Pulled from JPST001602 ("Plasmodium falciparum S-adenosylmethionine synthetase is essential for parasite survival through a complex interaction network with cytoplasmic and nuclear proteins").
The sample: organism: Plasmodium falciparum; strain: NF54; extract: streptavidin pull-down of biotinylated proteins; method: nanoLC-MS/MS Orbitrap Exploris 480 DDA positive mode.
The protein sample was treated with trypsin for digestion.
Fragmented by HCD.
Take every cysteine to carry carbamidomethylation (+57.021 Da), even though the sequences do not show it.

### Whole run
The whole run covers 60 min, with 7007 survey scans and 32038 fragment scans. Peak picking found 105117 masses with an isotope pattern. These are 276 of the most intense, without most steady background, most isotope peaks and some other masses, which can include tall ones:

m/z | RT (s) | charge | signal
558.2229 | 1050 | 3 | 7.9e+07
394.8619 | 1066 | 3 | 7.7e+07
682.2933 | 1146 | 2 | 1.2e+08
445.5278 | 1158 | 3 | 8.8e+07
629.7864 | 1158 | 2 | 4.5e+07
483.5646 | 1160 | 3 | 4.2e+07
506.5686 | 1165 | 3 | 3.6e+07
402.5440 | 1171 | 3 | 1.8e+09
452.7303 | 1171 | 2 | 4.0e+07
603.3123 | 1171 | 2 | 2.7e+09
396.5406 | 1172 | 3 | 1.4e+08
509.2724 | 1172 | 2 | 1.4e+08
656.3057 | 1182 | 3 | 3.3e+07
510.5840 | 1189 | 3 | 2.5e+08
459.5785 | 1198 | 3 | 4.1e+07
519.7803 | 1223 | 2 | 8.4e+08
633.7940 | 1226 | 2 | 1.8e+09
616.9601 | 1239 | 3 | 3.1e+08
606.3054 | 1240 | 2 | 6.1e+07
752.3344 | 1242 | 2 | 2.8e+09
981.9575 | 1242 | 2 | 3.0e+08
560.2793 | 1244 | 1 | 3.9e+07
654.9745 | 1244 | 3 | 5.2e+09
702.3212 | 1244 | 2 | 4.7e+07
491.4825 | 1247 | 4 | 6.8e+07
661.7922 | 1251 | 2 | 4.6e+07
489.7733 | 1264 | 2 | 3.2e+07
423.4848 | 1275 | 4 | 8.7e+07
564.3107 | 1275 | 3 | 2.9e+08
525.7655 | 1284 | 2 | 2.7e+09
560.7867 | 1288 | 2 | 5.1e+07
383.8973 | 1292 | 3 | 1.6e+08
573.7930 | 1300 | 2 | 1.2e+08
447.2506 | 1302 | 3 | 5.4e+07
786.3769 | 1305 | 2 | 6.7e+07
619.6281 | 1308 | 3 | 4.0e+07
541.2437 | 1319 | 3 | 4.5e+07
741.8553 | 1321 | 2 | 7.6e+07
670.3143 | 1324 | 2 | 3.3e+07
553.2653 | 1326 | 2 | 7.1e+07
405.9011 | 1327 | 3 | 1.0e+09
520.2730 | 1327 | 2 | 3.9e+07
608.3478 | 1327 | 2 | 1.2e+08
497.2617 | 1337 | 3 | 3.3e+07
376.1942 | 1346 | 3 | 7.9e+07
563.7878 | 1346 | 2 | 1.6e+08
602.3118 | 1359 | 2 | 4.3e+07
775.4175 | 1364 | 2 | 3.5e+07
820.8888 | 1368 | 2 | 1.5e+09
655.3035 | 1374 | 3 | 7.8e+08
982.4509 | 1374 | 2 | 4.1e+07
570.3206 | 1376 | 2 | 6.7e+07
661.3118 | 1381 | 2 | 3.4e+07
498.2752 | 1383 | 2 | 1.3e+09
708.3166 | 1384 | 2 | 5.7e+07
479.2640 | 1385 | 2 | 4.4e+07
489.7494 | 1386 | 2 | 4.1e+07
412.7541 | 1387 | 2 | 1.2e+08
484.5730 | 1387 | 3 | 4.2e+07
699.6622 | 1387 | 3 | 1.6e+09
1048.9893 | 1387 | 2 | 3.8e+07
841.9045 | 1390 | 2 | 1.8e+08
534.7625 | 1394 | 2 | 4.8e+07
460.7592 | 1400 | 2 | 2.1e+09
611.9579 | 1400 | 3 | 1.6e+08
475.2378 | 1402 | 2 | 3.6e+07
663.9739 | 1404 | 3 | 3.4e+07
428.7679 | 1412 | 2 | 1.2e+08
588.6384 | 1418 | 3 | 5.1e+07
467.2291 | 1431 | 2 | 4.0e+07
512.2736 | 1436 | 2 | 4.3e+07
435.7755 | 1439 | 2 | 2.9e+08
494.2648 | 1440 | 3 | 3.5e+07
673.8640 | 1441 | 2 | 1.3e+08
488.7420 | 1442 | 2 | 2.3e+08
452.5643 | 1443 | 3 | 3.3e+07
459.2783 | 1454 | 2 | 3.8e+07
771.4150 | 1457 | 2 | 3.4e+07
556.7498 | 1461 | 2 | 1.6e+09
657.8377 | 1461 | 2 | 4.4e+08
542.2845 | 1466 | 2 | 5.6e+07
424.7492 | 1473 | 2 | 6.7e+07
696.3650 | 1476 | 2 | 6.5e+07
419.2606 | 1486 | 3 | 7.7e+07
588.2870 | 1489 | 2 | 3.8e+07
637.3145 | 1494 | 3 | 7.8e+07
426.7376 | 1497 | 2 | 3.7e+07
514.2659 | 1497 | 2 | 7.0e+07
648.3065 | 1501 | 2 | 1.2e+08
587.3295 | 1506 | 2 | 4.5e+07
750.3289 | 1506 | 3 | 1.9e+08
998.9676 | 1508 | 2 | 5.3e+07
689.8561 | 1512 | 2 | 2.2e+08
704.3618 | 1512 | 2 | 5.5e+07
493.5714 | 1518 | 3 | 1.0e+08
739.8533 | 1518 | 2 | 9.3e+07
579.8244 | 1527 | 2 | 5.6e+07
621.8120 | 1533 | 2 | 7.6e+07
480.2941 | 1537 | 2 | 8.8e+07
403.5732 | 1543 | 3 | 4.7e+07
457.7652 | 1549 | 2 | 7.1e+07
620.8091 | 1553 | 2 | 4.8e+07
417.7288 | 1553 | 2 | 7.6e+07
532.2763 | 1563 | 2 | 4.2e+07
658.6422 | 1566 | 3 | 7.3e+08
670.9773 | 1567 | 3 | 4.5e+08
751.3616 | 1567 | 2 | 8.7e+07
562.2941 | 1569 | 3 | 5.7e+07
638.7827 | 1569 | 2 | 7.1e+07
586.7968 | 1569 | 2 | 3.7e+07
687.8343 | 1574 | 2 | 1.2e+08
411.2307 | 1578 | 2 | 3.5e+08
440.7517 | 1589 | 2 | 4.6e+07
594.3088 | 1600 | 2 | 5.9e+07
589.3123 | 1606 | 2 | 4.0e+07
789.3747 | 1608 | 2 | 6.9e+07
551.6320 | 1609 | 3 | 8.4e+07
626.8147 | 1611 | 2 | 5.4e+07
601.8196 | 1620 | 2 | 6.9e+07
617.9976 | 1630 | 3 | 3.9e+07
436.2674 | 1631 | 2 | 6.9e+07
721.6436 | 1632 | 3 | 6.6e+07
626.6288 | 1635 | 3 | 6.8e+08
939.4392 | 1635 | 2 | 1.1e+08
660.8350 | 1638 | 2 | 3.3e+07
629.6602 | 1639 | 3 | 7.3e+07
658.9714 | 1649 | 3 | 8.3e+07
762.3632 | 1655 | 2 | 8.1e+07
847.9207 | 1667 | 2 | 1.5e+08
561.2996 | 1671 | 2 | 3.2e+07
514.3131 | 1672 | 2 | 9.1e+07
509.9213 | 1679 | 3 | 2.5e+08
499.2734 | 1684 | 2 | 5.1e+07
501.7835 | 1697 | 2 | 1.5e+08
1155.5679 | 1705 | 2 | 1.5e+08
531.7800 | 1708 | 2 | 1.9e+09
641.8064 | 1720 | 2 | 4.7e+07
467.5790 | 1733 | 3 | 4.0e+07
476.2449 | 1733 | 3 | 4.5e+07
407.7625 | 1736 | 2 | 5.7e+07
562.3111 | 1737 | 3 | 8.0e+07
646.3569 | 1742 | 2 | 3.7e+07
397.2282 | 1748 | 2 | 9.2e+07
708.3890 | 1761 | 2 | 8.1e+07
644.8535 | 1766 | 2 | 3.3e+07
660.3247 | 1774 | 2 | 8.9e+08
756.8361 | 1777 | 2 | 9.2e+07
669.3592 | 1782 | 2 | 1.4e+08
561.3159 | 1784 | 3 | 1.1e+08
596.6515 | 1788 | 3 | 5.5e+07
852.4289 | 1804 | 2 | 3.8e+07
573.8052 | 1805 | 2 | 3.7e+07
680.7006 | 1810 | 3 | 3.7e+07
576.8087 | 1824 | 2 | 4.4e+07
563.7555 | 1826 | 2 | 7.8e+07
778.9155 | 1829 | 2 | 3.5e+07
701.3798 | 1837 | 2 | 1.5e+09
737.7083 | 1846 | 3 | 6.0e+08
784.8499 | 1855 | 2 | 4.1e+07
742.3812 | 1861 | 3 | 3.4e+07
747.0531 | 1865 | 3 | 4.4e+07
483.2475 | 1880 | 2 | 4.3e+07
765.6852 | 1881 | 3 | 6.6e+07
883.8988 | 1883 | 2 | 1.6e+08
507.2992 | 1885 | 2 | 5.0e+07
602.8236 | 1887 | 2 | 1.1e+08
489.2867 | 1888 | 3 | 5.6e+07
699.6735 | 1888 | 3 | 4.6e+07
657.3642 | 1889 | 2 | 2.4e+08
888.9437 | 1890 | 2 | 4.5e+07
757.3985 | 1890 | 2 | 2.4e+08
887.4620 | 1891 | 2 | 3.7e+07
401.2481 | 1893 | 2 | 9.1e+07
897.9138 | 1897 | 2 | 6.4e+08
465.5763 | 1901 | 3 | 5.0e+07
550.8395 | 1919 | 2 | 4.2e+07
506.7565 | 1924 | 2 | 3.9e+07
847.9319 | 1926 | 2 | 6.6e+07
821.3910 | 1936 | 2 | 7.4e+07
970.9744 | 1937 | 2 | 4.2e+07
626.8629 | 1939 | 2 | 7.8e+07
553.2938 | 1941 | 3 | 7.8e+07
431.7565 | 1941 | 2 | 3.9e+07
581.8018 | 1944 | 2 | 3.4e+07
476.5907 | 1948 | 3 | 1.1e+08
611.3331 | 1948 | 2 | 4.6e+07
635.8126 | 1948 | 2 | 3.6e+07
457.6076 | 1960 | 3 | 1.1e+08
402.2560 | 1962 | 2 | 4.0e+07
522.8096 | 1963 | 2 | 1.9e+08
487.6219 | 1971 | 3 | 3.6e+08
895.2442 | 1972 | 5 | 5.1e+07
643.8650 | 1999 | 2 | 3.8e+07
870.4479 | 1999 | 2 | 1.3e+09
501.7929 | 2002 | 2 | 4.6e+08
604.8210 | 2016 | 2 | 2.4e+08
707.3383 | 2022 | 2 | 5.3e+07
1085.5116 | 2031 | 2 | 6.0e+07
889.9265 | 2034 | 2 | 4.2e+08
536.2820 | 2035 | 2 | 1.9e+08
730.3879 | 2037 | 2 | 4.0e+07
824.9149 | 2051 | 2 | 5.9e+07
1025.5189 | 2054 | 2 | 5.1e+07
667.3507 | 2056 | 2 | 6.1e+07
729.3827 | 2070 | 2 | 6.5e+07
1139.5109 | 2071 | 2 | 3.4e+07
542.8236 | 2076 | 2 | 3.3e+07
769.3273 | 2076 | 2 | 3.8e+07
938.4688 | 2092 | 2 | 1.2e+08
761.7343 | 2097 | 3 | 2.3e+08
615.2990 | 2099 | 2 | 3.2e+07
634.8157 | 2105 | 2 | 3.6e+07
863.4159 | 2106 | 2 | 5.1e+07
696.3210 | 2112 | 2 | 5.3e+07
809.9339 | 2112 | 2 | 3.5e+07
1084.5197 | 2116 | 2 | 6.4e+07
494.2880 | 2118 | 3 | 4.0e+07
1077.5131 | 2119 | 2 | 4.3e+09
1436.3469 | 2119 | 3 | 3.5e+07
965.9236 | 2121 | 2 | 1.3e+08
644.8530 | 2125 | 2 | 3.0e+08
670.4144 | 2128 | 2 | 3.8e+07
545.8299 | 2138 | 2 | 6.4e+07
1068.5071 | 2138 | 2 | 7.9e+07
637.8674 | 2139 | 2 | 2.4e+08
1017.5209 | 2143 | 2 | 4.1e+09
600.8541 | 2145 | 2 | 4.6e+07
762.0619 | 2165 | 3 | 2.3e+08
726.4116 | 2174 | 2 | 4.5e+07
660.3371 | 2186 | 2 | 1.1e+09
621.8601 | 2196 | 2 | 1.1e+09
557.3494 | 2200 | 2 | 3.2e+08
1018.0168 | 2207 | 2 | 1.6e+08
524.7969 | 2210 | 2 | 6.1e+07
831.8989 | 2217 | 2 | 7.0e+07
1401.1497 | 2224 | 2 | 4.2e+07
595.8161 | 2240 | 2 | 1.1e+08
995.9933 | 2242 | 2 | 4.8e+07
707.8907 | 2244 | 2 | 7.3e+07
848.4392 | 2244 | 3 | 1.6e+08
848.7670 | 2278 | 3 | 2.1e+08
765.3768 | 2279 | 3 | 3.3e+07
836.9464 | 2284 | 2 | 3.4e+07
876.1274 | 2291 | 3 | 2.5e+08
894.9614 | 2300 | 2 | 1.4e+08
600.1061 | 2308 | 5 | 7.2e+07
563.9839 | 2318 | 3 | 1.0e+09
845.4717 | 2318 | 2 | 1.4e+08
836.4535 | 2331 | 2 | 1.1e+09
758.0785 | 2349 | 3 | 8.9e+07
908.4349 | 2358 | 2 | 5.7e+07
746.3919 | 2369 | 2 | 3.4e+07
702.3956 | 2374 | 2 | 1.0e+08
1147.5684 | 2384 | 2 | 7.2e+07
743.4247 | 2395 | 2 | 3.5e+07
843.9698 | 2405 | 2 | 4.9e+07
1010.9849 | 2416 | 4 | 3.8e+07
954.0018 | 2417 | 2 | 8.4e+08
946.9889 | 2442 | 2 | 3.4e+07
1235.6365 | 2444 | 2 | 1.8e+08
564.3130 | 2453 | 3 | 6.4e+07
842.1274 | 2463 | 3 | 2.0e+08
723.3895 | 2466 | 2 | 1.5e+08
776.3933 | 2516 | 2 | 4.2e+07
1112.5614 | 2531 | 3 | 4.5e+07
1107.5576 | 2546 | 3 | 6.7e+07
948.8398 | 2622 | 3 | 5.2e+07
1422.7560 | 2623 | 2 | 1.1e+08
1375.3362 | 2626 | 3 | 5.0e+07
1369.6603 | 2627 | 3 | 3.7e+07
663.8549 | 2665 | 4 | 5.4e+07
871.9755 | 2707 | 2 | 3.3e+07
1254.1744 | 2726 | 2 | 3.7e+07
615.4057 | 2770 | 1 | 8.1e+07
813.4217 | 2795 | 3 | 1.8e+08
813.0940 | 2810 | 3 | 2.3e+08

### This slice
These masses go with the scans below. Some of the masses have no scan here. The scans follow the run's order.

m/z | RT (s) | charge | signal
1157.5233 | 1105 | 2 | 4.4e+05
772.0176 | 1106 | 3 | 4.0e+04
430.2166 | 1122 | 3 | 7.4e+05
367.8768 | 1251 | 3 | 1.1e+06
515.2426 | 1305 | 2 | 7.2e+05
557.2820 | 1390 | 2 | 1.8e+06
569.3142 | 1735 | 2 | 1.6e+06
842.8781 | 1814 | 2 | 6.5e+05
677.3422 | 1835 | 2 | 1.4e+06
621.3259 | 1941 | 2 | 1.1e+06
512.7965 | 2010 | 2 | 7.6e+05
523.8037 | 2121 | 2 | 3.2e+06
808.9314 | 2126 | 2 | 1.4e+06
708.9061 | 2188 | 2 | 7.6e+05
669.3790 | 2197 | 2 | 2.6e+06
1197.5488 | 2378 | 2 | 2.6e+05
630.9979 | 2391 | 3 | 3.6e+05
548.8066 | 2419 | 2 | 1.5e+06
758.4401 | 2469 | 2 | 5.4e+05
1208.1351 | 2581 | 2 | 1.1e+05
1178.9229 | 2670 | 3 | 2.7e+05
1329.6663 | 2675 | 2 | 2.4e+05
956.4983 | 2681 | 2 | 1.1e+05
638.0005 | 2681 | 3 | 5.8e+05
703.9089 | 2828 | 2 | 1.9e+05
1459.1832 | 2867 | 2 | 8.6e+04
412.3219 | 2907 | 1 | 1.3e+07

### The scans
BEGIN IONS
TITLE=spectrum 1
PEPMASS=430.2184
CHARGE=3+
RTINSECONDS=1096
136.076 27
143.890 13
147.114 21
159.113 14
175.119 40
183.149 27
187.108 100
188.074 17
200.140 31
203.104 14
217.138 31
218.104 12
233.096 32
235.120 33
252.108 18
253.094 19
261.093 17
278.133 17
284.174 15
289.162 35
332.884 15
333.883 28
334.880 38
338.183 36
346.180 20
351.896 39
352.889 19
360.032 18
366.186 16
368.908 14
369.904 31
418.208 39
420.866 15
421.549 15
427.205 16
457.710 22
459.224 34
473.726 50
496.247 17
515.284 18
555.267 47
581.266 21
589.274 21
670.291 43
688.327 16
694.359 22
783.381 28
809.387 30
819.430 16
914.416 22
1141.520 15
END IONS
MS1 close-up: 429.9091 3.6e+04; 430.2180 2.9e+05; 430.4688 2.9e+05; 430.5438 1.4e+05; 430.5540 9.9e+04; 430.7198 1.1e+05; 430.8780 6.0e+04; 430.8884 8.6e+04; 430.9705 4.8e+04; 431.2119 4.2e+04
Best candidate: unidentified

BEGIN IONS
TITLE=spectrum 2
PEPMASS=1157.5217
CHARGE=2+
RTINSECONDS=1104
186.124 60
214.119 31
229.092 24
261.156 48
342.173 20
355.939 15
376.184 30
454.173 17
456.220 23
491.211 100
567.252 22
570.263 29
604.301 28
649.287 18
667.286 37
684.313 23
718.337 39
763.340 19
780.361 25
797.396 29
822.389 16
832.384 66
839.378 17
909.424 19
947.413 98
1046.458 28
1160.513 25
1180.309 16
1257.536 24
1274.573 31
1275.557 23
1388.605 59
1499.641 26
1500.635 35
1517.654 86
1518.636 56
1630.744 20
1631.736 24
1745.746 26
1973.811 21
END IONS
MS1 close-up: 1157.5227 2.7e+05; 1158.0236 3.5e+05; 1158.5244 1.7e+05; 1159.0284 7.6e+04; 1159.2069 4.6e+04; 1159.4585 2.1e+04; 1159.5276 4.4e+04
Best candidate: NVQNNNIENNNVDNNIDDNK
Conf.: firm
Peak labels:
186.124 a2
214.119 b2
229.092 internal NN
261.156 y2
342.173 b3
376.184 y3
456.220 b4
491.211 y4
570.263 b5
604.301 y5
667.286 b6-17
684.313 b6
718.337 y6
780.361 b7-17
797.396 b7
832.384 y7
947.413 y8
1046.458 y9
1160.513 y10
1257.536 y11-17
1274.573 y11
1388.605 y12
1499.641 y13-18
1500.635 y13-17
1517.654 y13
1630.744 y14
1631.736 y14 13C

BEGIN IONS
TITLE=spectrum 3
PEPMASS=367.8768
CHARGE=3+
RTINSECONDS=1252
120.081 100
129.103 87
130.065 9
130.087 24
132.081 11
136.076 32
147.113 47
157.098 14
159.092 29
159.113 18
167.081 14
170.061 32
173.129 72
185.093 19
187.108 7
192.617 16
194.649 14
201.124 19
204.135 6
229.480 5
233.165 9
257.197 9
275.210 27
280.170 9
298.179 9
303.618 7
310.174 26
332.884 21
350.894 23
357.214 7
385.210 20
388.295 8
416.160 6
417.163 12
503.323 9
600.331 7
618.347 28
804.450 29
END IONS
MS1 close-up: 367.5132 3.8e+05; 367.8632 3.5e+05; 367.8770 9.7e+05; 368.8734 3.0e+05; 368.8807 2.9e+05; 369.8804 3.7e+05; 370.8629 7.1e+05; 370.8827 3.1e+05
Best candidate: PSLSVDDIKK
Conf.: firm
Peak labels:
129.103 y1-18
130.087 y1-17
147.113 y1
157.098 a2
167.081 b2-18
185.093 b2
194.649 y3^2+
257.197 y2-18
275.210 y2
280.170 b3-18
298.179 b3
357.214 a4
385.210 b4
388.295 y3
417.163 internal SVDD
503.323 y4
600.331 y5-18
618.347 y5
804.450 y7

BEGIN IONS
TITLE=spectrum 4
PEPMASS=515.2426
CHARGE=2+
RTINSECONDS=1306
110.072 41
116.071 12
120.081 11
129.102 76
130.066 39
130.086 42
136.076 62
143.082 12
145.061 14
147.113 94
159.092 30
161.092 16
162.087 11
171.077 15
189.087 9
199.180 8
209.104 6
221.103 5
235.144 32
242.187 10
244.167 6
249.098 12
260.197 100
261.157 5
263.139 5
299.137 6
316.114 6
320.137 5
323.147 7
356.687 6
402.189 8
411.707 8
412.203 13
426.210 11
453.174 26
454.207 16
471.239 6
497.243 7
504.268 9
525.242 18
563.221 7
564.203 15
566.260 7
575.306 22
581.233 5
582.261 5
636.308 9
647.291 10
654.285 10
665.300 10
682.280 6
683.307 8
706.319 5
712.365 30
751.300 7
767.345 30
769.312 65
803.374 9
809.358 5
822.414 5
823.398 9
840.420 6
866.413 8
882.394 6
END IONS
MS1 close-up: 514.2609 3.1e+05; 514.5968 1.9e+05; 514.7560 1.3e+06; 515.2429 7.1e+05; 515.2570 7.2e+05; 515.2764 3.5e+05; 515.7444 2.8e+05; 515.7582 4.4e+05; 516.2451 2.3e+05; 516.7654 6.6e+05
Best candidate: YVMCESLK
Conf.: firm
Peak labels:
129.102 y1-18
130.086 y1-17
136.076 imm. Y
147.113 y1
235.144 a2
242.187 y2-18
260.197 y2
263.139 b2
636.308 y5
767.345 y6
866.413 y7

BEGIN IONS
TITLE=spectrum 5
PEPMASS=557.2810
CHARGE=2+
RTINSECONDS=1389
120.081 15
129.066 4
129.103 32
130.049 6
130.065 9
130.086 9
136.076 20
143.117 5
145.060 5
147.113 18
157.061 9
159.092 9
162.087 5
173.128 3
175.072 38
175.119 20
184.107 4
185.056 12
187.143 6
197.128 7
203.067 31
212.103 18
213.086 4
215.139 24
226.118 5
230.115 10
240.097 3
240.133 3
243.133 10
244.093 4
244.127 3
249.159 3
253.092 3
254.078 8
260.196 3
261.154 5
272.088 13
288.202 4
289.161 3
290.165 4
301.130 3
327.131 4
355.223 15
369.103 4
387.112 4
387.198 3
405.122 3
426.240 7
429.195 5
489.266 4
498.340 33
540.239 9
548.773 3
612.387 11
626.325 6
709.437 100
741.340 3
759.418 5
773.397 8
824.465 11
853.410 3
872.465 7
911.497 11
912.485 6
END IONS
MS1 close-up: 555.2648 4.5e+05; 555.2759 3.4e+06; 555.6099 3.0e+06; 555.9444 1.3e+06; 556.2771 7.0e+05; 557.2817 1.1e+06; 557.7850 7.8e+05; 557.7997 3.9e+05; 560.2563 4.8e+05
Best candidate: DSSDPNPLIR
Conf.: firm
Peak labels:
175.072 a2
175.119 y1
184.107 internal PN-28
185.056 b2-18
203.067 b2
212.103 internal PN
213.086 internal DP
272.088 b3-18
288.202 y2
327.131 internal DPN
355.223 y6^2+
387.112 b4-18
405.122 b4
498.340 y4
548.773 prec-17^2+
612.387 y5
709.437 y6
824.465 y7
911.497 y8

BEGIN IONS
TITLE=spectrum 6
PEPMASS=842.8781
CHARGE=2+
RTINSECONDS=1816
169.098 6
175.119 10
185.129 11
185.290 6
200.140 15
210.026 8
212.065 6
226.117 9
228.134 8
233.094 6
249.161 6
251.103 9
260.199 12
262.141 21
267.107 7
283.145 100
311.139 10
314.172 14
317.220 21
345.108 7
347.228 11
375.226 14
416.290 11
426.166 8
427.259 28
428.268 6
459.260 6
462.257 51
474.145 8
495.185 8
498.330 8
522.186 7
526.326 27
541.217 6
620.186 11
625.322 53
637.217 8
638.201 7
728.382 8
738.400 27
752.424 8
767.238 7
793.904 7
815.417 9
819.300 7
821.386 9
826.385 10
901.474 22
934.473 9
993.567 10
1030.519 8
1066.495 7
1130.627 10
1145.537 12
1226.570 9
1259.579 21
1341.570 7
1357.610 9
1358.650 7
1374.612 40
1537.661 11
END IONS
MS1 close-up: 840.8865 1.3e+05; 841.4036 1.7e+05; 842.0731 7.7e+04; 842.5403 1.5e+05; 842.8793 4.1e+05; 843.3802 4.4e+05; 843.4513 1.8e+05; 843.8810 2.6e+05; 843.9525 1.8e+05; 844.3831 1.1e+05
Best candidate: FYDNDEYIYSLDK
Conf.: firm
Peak labels:
233.094 internal YS-18
251.103 internal YS
262.141 y2
283.145 a2
311.139 b2
345.108 internal DND
375.226 y3
426.166 b3
462.257 y4
474.145 internal DNDE
522.186 internal NDEY
625.322 y5
637.217 b5-18
638.201 b5-17
738.400 y6
901.474 y7
1030.519 y8
1145.537 y9
1259.579 y10
1374.612 y11
1537.661 y12

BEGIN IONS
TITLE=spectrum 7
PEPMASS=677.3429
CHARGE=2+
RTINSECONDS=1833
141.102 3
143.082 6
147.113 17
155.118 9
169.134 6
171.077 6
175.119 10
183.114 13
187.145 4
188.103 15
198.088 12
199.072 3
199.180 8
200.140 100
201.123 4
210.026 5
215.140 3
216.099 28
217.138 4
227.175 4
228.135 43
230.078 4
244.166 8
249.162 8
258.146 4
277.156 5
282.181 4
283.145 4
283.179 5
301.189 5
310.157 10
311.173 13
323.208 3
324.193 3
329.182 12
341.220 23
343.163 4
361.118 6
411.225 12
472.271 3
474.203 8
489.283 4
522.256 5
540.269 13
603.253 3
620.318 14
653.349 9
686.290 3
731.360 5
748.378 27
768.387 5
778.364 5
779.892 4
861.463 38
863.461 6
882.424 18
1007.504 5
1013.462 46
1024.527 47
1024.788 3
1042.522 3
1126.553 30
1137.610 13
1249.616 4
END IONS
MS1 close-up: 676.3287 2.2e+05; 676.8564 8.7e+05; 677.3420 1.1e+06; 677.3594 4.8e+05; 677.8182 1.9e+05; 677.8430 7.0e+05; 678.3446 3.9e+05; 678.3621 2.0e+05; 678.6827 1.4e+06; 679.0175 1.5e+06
Best candidate: NLIMNDIETYK
Conf.: firm
Peak labels:
147.113 y1
199.180 internal LI-28
200.140 a2
227.175 internal LI
228.135 b2
230.078 internal ND
323.208 b3-18
324.193 b3-17
341.220 b3
343.163 internal NDI
361.118 internal MND
411.225 y3
474.203 internal IMND
522.256 y4-18
540.269 y4
620.318 y10^2+
653.349 y5
768.387 y6
882.424 y7
1013.462 y8
1126.553 y9

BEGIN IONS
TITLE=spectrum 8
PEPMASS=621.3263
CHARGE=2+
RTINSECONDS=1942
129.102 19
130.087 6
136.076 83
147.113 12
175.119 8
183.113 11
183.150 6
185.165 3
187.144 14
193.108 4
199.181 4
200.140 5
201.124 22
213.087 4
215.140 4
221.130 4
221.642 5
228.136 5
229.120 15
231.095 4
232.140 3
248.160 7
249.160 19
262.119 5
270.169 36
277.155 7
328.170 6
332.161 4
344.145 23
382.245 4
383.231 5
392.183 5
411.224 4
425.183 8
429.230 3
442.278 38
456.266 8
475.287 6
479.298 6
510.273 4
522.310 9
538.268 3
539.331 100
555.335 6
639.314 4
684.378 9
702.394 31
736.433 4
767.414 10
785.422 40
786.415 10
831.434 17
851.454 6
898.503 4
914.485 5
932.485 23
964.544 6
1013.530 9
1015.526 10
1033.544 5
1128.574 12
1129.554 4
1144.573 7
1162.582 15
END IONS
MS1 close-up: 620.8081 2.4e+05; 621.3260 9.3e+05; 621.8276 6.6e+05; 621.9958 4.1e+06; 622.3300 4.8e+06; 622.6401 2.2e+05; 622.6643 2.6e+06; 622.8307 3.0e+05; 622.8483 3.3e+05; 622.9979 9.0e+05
Best candidate: LDDIYFNITK
Conf.: firm
Peak labels:
129.102 y1-18
130.087 y1-17
136.076 imm. Y
147.113 y1
201.124 a2
229.120 b2
248.160 y2
344.145 b3
392.183 internal DIY
425.183 internal YFN
475.287 y4
538.268 internal IYFN
767.414 y6-18
785.422 y6
898.503 y7
1013.530 y8
Probably mixed in: KPMVVETFTEYPPLGR/3 at m/z 622.00, with y1 175.119, y2 232.140, y4 442.278, b4 456.266, y5 539.331, b5 555.335, b6 684.378, y6 702.394, y7 831.434, b8 932.485, b9 1033.544, b10 1162.582

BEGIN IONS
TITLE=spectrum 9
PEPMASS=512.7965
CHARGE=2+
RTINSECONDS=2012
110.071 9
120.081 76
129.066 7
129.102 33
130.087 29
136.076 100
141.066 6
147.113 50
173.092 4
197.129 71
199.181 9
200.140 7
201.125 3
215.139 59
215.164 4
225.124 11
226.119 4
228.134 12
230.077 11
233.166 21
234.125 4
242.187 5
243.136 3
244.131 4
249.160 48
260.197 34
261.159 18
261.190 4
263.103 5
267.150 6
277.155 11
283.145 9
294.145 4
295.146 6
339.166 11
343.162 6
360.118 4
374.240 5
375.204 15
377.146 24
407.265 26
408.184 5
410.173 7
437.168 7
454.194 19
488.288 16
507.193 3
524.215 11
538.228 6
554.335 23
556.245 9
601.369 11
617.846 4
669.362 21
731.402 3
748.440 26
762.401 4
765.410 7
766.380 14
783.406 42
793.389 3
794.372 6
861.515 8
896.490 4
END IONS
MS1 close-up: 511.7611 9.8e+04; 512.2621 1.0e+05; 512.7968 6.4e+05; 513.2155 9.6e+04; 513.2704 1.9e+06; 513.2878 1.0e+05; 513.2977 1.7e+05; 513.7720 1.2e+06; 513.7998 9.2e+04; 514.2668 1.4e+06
Best candidate: YLFINLNK
Conf.: firm
Peak labels:
120.081 imm. F
129.102 y1-18
130.087 y1-17
136.076 imm. Y
147.113 y1
244.131 y2-17
249.160 a2
261.159 y2
277.155 b2
374.240 y3
375.204 internal FIN
488.288 y4
601.369 y5
731.402 y6-17
748.440 y6
861.515 y7

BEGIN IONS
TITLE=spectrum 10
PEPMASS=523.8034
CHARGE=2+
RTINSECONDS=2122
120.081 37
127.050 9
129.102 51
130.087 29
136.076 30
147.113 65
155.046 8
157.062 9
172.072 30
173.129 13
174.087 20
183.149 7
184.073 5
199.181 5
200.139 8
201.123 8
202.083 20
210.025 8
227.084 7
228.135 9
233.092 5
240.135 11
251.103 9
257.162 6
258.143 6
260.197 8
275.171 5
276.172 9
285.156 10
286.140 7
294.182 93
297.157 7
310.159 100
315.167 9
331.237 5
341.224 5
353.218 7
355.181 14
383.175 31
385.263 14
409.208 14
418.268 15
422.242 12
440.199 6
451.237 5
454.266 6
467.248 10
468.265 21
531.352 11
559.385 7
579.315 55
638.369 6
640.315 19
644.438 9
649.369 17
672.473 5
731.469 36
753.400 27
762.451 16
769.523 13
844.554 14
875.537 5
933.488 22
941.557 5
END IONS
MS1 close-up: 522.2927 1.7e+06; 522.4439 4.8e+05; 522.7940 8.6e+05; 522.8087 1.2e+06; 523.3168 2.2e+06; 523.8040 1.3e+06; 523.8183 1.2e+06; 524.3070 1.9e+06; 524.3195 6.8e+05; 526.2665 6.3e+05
Best candidate: GNLLNIFQK
Conf.: firm
Peak labels:
120.081 imm. F
129.102 y1-18
130.087 y1-17
147.113 y1
155.046 b2-17
172.072 b2
257.162 a3
258.143 y2-17
275.171 y2
285.156 b3
422.242 y3
649.369 y5
762.451 y6
875.537 y7
Probably mixed in: NSLSLLSALK/2 at m/z 523.32, with b2 202.083, y2 260.197, b3 315.167, y3 331.237, y4 418.268, y5 531.352, y6 644.438, y7 731.469, y8 844.554

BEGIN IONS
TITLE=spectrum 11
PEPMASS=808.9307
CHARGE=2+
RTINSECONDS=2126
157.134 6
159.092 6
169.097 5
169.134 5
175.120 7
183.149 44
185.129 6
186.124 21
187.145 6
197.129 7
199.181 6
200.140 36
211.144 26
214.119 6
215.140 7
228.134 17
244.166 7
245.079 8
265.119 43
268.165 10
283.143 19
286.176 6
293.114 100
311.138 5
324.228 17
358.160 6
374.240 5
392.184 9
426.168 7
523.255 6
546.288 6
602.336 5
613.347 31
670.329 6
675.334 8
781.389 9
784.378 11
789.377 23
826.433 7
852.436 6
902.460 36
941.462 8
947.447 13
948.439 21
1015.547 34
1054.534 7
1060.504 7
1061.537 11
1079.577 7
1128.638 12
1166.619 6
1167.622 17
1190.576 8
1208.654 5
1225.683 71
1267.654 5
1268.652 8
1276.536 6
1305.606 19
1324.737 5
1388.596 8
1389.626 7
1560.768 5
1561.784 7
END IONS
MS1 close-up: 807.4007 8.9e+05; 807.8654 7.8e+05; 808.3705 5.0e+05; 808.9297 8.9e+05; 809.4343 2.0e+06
Best candidate: YEVPLLLNEGDNIK
Conf.: firm
Peak labels:
169.134 internal VP-28
183.149 internal PL-28
197.129 internal VP
200.140 internal LN-28
211.144 internal PL
228.134 internal LN
265.119 a2
293.114 b2
324.228 internal PLL
374.240 y3
392.184 b3
546.288 y5
613.347 y11^2+
675.334 y6
789.377 y7
902.460 y8
1015.547 y9
1128.638 y10
1208.654 y11-17
1225.683 y11

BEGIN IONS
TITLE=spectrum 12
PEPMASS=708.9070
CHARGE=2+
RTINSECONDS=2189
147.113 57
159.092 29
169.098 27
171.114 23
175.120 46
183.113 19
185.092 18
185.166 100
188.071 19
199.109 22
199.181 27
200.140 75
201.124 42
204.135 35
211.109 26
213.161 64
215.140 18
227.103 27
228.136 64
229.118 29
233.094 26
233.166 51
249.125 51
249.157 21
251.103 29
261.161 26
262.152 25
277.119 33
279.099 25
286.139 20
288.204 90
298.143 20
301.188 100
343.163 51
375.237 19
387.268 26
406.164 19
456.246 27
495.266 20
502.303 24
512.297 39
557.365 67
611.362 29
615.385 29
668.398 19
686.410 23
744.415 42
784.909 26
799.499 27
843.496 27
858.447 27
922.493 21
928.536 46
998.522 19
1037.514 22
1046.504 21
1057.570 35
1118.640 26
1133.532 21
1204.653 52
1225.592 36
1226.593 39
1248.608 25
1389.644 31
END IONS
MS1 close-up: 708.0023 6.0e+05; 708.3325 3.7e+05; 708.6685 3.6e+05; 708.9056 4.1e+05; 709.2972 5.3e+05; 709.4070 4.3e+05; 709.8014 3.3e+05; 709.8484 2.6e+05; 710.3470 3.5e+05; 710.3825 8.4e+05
Best candidate: VLFEEIEPTLVK
Conf.: firm
Peak labels:
147.113 y1
185.166 a2
213.161 b2
406.164 internal FEE
557.365 y5
668.398 y6-18
686.410 y6
799.499 y7
928.536 y8
1057.570 y9
1204.653 y10

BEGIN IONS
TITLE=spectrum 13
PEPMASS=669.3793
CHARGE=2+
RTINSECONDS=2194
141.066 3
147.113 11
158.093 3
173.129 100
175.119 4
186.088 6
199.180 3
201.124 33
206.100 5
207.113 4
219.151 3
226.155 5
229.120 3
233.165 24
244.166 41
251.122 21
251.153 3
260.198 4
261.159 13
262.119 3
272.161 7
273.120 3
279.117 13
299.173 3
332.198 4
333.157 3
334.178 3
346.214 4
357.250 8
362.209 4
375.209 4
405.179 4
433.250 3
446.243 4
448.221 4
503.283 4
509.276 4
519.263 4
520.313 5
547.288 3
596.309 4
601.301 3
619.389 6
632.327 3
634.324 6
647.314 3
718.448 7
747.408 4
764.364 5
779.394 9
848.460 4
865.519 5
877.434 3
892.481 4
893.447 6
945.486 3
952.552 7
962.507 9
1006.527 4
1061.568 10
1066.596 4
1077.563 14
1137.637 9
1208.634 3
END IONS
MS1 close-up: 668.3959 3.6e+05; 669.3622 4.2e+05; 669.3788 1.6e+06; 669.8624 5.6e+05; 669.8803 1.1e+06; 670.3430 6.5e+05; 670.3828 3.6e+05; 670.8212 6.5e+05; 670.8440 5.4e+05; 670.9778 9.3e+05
Best candidate: SIANSFVVYIPK
Conf.: firm
Peak labels:
147.113 y1
158.093 internal AN-28
173.129 a2
186.088 internal AN
201.124 b2
226.155 y2-18
244.166 y2
272.161 b3
273.120 internal ANS
299.173 internal IAN
334.178 internal SFV
346.214 internal FVV
357.250 y3
362.209 internal VVY
448.221 internal NSFV
503.283 y4-17
509.276 internal FVVY
520.313 y4
718.448 y6
865.519 y7
952.552 y8
1066.596 y9
1077.563 b10-17
1137.637 y10
Probably mixed in: IFNAIFEQIDK/2 at m/z 669.36, with b2 261.159, b4 446.243, y5 632.327, y6 779.394, y7 892.481

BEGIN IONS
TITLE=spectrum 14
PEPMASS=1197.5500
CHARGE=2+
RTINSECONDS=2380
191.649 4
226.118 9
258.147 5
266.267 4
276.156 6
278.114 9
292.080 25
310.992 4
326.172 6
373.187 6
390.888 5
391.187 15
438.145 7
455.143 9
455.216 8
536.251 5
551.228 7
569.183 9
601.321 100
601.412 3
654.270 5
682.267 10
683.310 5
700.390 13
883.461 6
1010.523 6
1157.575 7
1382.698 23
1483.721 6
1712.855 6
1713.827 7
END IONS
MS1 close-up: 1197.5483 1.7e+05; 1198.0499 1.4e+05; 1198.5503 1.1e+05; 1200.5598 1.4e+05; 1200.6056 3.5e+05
Best candidate: MCYNINDTPQFYFVPLDEK
Conf.: firm
Peak labels:
226.118 internal PQ
258.147 y2-18
276.156 y2
278.114 internal YN
292.080 b2
326.172 internal PLD
373.187 internal PQF
391.187 y3
438.145 internal CYN
455.143 b3
455.216 internal PLDE
536.251 internal PQFY
551.228 internal CYNI
569.183 b4
601.321 y5
682.267 b5
700.390 y6
1010.523 y8
1157.575 y9
1382.698 y11

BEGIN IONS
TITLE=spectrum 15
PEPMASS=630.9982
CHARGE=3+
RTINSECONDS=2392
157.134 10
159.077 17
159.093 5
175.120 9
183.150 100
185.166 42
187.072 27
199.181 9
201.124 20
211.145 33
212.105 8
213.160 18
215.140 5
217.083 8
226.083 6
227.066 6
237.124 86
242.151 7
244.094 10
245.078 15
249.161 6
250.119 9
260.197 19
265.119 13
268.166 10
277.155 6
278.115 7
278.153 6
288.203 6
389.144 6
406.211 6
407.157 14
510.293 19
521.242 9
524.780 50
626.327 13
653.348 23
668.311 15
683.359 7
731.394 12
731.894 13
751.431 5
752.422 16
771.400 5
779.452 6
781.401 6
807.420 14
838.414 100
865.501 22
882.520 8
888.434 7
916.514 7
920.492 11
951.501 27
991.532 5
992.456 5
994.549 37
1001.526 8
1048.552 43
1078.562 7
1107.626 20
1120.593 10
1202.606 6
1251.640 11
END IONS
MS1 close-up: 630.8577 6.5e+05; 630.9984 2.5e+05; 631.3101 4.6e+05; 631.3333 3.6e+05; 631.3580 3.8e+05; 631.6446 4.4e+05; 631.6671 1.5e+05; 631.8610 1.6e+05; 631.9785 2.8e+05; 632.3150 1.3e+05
Best candidate: TYENYLIELVNNHLR
Conf.: firm
Peak labels:
175.120 y1
237.124 a2
265.119 b2
288.203 y2
389.144 internal YEN-18
407.157 internal YEN
653.348 y5
752.422 y6
865.501 y7
994.549 y8
1107.626 y9
Probably mixed in: ADEDPIMGFHQMFLLK/3 at m/z 631.31, with b2 187.072, y2 260.197, y6 779.452, y7 916.514, y9 1120.593, y10 1251.640

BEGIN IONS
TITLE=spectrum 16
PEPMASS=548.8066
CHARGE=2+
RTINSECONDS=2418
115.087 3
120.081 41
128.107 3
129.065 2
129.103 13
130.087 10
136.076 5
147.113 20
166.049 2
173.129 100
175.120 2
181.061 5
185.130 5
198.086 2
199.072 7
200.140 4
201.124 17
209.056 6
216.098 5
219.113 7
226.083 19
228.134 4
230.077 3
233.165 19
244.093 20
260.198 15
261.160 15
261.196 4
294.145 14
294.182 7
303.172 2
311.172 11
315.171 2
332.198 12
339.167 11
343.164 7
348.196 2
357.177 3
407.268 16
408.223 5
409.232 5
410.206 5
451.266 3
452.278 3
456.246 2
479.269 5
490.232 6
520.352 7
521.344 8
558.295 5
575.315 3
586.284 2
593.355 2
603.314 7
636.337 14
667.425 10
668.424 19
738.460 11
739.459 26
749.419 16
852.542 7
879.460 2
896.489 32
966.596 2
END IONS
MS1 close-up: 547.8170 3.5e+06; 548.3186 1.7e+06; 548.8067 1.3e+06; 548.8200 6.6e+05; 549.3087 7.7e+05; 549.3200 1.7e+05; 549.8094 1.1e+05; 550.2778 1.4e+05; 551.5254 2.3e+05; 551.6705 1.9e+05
Best candidate: SIFLDNLFK
Conf.: firm
Peak labels:
120.081 imm. F
129.103 y1-18
130.087 y1-17
147.113 y1
173.129 a2
200.140 internal NL-28
201.124 b2
228.134 internal NL
230.077 internal DN
261.160 y4^2+
294.182 y2
343.164 internal LDN
348.196 b3
407.268 y3
456.246 internal LDNL
490.232 internal FLDN
558.295 b5-18
636.337 y5
749.419 y6
879.460 y7-17
896.489 y7

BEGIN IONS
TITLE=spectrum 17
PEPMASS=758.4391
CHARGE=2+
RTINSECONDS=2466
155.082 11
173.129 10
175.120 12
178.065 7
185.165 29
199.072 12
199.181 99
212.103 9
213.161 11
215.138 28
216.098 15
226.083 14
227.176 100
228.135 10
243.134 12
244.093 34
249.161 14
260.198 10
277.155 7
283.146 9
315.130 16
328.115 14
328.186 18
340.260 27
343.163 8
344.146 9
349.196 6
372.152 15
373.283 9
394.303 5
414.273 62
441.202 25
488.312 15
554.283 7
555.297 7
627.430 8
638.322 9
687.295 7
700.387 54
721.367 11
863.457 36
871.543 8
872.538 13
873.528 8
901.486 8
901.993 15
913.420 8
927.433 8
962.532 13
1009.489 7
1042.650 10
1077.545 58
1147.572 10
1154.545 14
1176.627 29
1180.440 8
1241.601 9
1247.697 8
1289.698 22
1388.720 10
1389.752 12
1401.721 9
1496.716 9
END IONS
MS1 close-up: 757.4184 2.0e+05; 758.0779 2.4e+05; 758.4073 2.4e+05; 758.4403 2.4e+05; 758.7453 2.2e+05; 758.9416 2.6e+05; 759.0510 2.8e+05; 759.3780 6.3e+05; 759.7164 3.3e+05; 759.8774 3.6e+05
Best candidate: LILVDVYPDDLIK
Conf.: firm
Peak labels:
185.165 internal LV-28
199.181 a2
213.161 internal LV
227.176 b2
260.198 y2
328.115 internal PDD
328.186 internal LVD
340.260 b3
344.146 internal DDL
373.283 y3
441.202 internal PDDL
488.312 y4
554.283 internal PDDLI
700.387 y6
863.457 y7
962.532 y8
1077.545 y9
1176.627 y10
1289.698 y11

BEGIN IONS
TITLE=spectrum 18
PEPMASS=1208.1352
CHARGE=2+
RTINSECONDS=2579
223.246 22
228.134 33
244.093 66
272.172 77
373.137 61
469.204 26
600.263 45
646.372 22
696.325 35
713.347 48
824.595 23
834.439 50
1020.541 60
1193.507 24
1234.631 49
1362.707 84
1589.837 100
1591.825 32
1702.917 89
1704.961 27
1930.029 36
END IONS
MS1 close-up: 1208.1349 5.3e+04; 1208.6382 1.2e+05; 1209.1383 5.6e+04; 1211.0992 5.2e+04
Best candidate: NEEINILNLQDVSVSTFNIPR
Conf.: firm
Peak labels:
228.134 internal IN
244.093 b2
272.172 y2
373.137 b3
600.263 b5
646.372 y5
696.325 b6-17
713.347 b6
834.439 y7
1020.541 y9
1234.631 y11
1362.707 y12
1589.837 y14
1702.917 y15
1930.029 y17

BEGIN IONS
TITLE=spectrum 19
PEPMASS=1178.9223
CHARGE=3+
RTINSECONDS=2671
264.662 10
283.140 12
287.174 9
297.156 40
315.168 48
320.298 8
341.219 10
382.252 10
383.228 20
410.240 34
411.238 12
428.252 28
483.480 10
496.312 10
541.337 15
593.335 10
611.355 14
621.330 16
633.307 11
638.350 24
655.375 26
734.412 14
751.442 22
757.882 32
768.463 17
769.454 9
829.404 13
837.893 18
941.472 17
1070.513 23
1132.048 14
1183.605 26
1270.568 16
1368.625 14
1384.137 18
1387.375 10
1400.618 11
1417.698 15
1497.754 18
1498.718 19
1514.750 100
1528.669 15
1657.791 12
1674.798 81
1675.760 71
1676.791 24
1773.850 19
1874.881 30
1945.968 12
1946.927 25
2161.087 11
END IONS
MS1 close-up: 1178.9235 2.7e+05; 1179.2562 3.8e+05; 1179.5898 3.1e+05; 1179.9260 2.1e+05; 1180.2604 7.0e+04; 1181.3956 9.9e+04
Best candidate: LNSLLNILDNYTSQATVCPSFLENSEHEVVK
Conf.: firm
Peak labels:
287.174 a3
297.156 b3-18
315.168 b3
341.219 internal LLN
410.240 b4-18
428.252 b4
541.337 b5
593.335 y5-18
611.355 y5
638.350 b6-17
655.375 b6
751.442 b7-17
757.882 y13^2+
768.463 b7
837.893 y14^2+
941.472 y8
1070.513 y9
1183.605 y10
1384.137 y24^2+
1417.698 y12
1514.750 y13
1674.798 y14
1773.850 y15
1874.881 y16

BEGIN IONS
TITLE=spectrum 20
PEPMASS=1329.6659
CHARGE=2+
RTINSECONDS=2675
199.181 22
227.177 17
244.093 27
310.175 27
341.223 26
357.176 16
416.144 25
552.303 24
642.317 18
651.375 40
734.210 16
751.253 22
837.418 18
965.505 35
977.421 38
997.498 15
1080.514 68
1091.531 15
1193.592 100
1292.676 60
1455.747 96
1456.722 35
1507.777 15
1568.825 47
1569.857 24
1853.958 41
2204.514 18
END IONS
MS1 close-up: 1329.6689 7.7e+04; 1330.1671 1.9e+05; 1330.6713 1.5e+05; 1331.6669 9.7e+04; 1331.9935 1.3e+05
Best candidate: IINEGDYGDLLYVIDQGEVEIYK
Conf.: firm
Peak labels:
199.181 a2
227.177 b2
244.093 internal NE
310.175 y2
341.223 b3
357.176 internal INE
416.144 internal NEGD
552.303 y4
642.317 b6
651.375 y5
965.505 y8
977.421 b9
1080.514 y9
1193.592 y10
1292.676 y11
1455.747 y12
1568.825 y13
1853.958 y16

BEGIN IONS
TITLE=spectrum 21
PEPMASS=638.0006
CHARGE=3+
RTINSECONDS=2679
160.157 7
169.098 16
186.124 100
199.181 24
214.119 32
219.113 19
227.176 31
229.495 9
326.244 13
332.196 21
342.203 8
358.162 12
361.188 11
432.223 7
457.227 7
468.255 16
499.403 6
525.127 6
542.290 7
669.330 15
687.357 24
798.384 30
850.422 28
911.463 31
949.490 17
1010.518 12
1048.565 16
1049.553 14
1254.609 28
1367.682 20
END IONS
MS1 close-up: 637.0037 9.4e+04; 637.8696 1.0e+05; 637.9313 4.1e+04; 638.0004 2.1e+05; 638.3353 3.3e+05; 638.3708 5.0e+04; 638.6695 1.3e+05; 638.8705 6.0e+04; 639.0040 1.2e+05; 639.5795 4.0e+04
Best candidate: NVFAIIDEVIENSPSHK
Conf.: firm
Peak labels:
186.124 a2
199.181 internal II-28
214.119 b2
219.113 internal FA
227.176 internal II
332.196 internal FAI
342.203 internal IID
358.162 internal IDE
361.188 b3
432.223 b4
457.227 internal IDEV
468.255 y4
669.330 y6
798.384 y7
911.463 y8
1010.518 y9
1254.609 y11
1367.682 y12

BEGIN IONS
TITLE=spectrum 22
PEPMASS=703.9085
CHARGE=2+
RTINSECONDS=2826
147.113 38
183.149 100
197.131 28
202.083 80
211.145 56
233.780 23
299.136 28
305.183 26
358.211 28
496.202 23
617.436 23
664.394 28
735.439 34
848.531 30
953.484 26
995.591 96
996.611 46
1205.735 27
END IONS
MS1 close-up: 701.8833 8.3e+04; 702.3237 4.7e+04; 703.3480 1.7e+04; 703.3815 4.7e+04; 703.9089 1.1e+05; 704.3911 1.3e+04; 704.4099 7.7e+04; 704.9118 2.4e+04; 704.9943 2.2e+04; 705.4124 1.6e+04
Best candidate: SNPLFLAFVLASK
Conf.: firm
Peak labels:
147.113 y1
183.149 internal PL-28
202.083 b2
211.145 internal PL
299.136 b3
305.183 y3
358.211 internal PLF
735.439 y7
848.531 y8
995.591 y9
1205.735 y11

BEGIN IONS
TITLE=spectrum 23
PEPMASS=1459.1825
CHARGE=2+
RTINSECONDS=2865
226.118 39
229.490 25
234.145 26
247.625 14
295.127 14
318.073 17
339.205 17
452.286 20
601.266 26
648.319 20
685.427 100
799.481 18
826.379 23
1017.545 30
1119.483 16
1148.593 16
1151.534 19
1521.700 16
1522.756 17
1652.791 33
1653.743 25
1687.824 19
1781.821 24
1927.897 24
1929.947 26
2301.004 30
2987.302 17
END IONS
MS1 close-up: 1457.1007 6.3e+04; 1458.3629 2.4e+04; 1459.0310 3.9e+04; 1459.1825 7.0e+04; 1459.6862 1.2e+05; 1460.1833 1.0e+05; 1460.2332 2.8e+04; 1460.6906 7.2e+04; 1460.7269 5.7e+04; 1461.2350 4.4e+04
Best candidate: ELFNNPQFFQMMQNMMSNPQLISK
Conf.: good
Peak labels:
226.118 internal PQ
234.145 y2
339.205 internal PQL
452.286 internal PQLI
601.266 b5-17
648.319 internal PQFFQ
685.427 y6
799.481 y7
826.379 b7-17
1017.545 y9
1148.593 y10
1521.700 y13
1652.791 y14
1927.897 y16

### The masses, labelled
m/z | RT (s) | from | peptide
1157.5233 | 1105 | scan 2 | NVQNNNIENNNVDNNIDDNK
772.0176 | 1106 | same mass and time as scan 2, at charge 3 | NVQNNNIENNNVDNNIDDNK
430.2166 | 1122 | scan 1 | unassigned
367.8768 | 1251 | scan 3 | PSLSVDDIKK
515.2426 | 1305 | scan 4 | YVMCESLK
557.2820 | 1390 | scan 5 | DSSDPNPLIR
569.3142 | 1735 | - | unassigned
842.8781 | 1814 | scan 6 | FYDNDEYIYSLDK
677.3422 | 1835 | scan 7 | NLIMNDIETYK
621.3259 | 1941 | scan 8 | LDDIYFNITK
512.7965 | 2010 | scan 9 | YLFINLNK
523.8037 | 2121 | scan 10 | GNLLNIFQK
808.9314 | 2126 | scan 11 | YEVPLLLNEGDNIK
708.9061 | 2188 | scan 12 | VLFEEIEPTLVK
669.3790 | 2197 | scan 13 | SIANSFVVYIPK
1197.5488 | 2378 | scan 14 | MCYNINDTPQFYFVPLDEK
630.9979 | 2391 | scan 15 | TYENYLIELVNNHLR
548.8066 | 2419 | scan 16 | SIFLDNLFK
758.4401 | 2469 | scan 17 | LILVDVYPDDLIK
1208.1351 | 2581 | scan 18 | NEEINILNLQDVSVSTFNIPR
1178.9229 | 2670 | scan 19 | LNSLLNILDNYTSQATVCPSFLENSEHEVVK
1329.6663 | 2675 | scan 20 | IINEGDYGDLLYVIDQGEVEIYK
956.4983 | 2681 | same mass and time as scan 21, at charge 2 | NVFAIIDEVIENSPSHK
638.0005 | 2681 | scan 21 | NVFAIIDEVIENSPSHK
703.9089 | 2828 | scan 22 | SNPLFLAFVLASK
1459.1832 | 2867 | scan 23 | ELFNNPQFFQMMQNMMSNPQLISK
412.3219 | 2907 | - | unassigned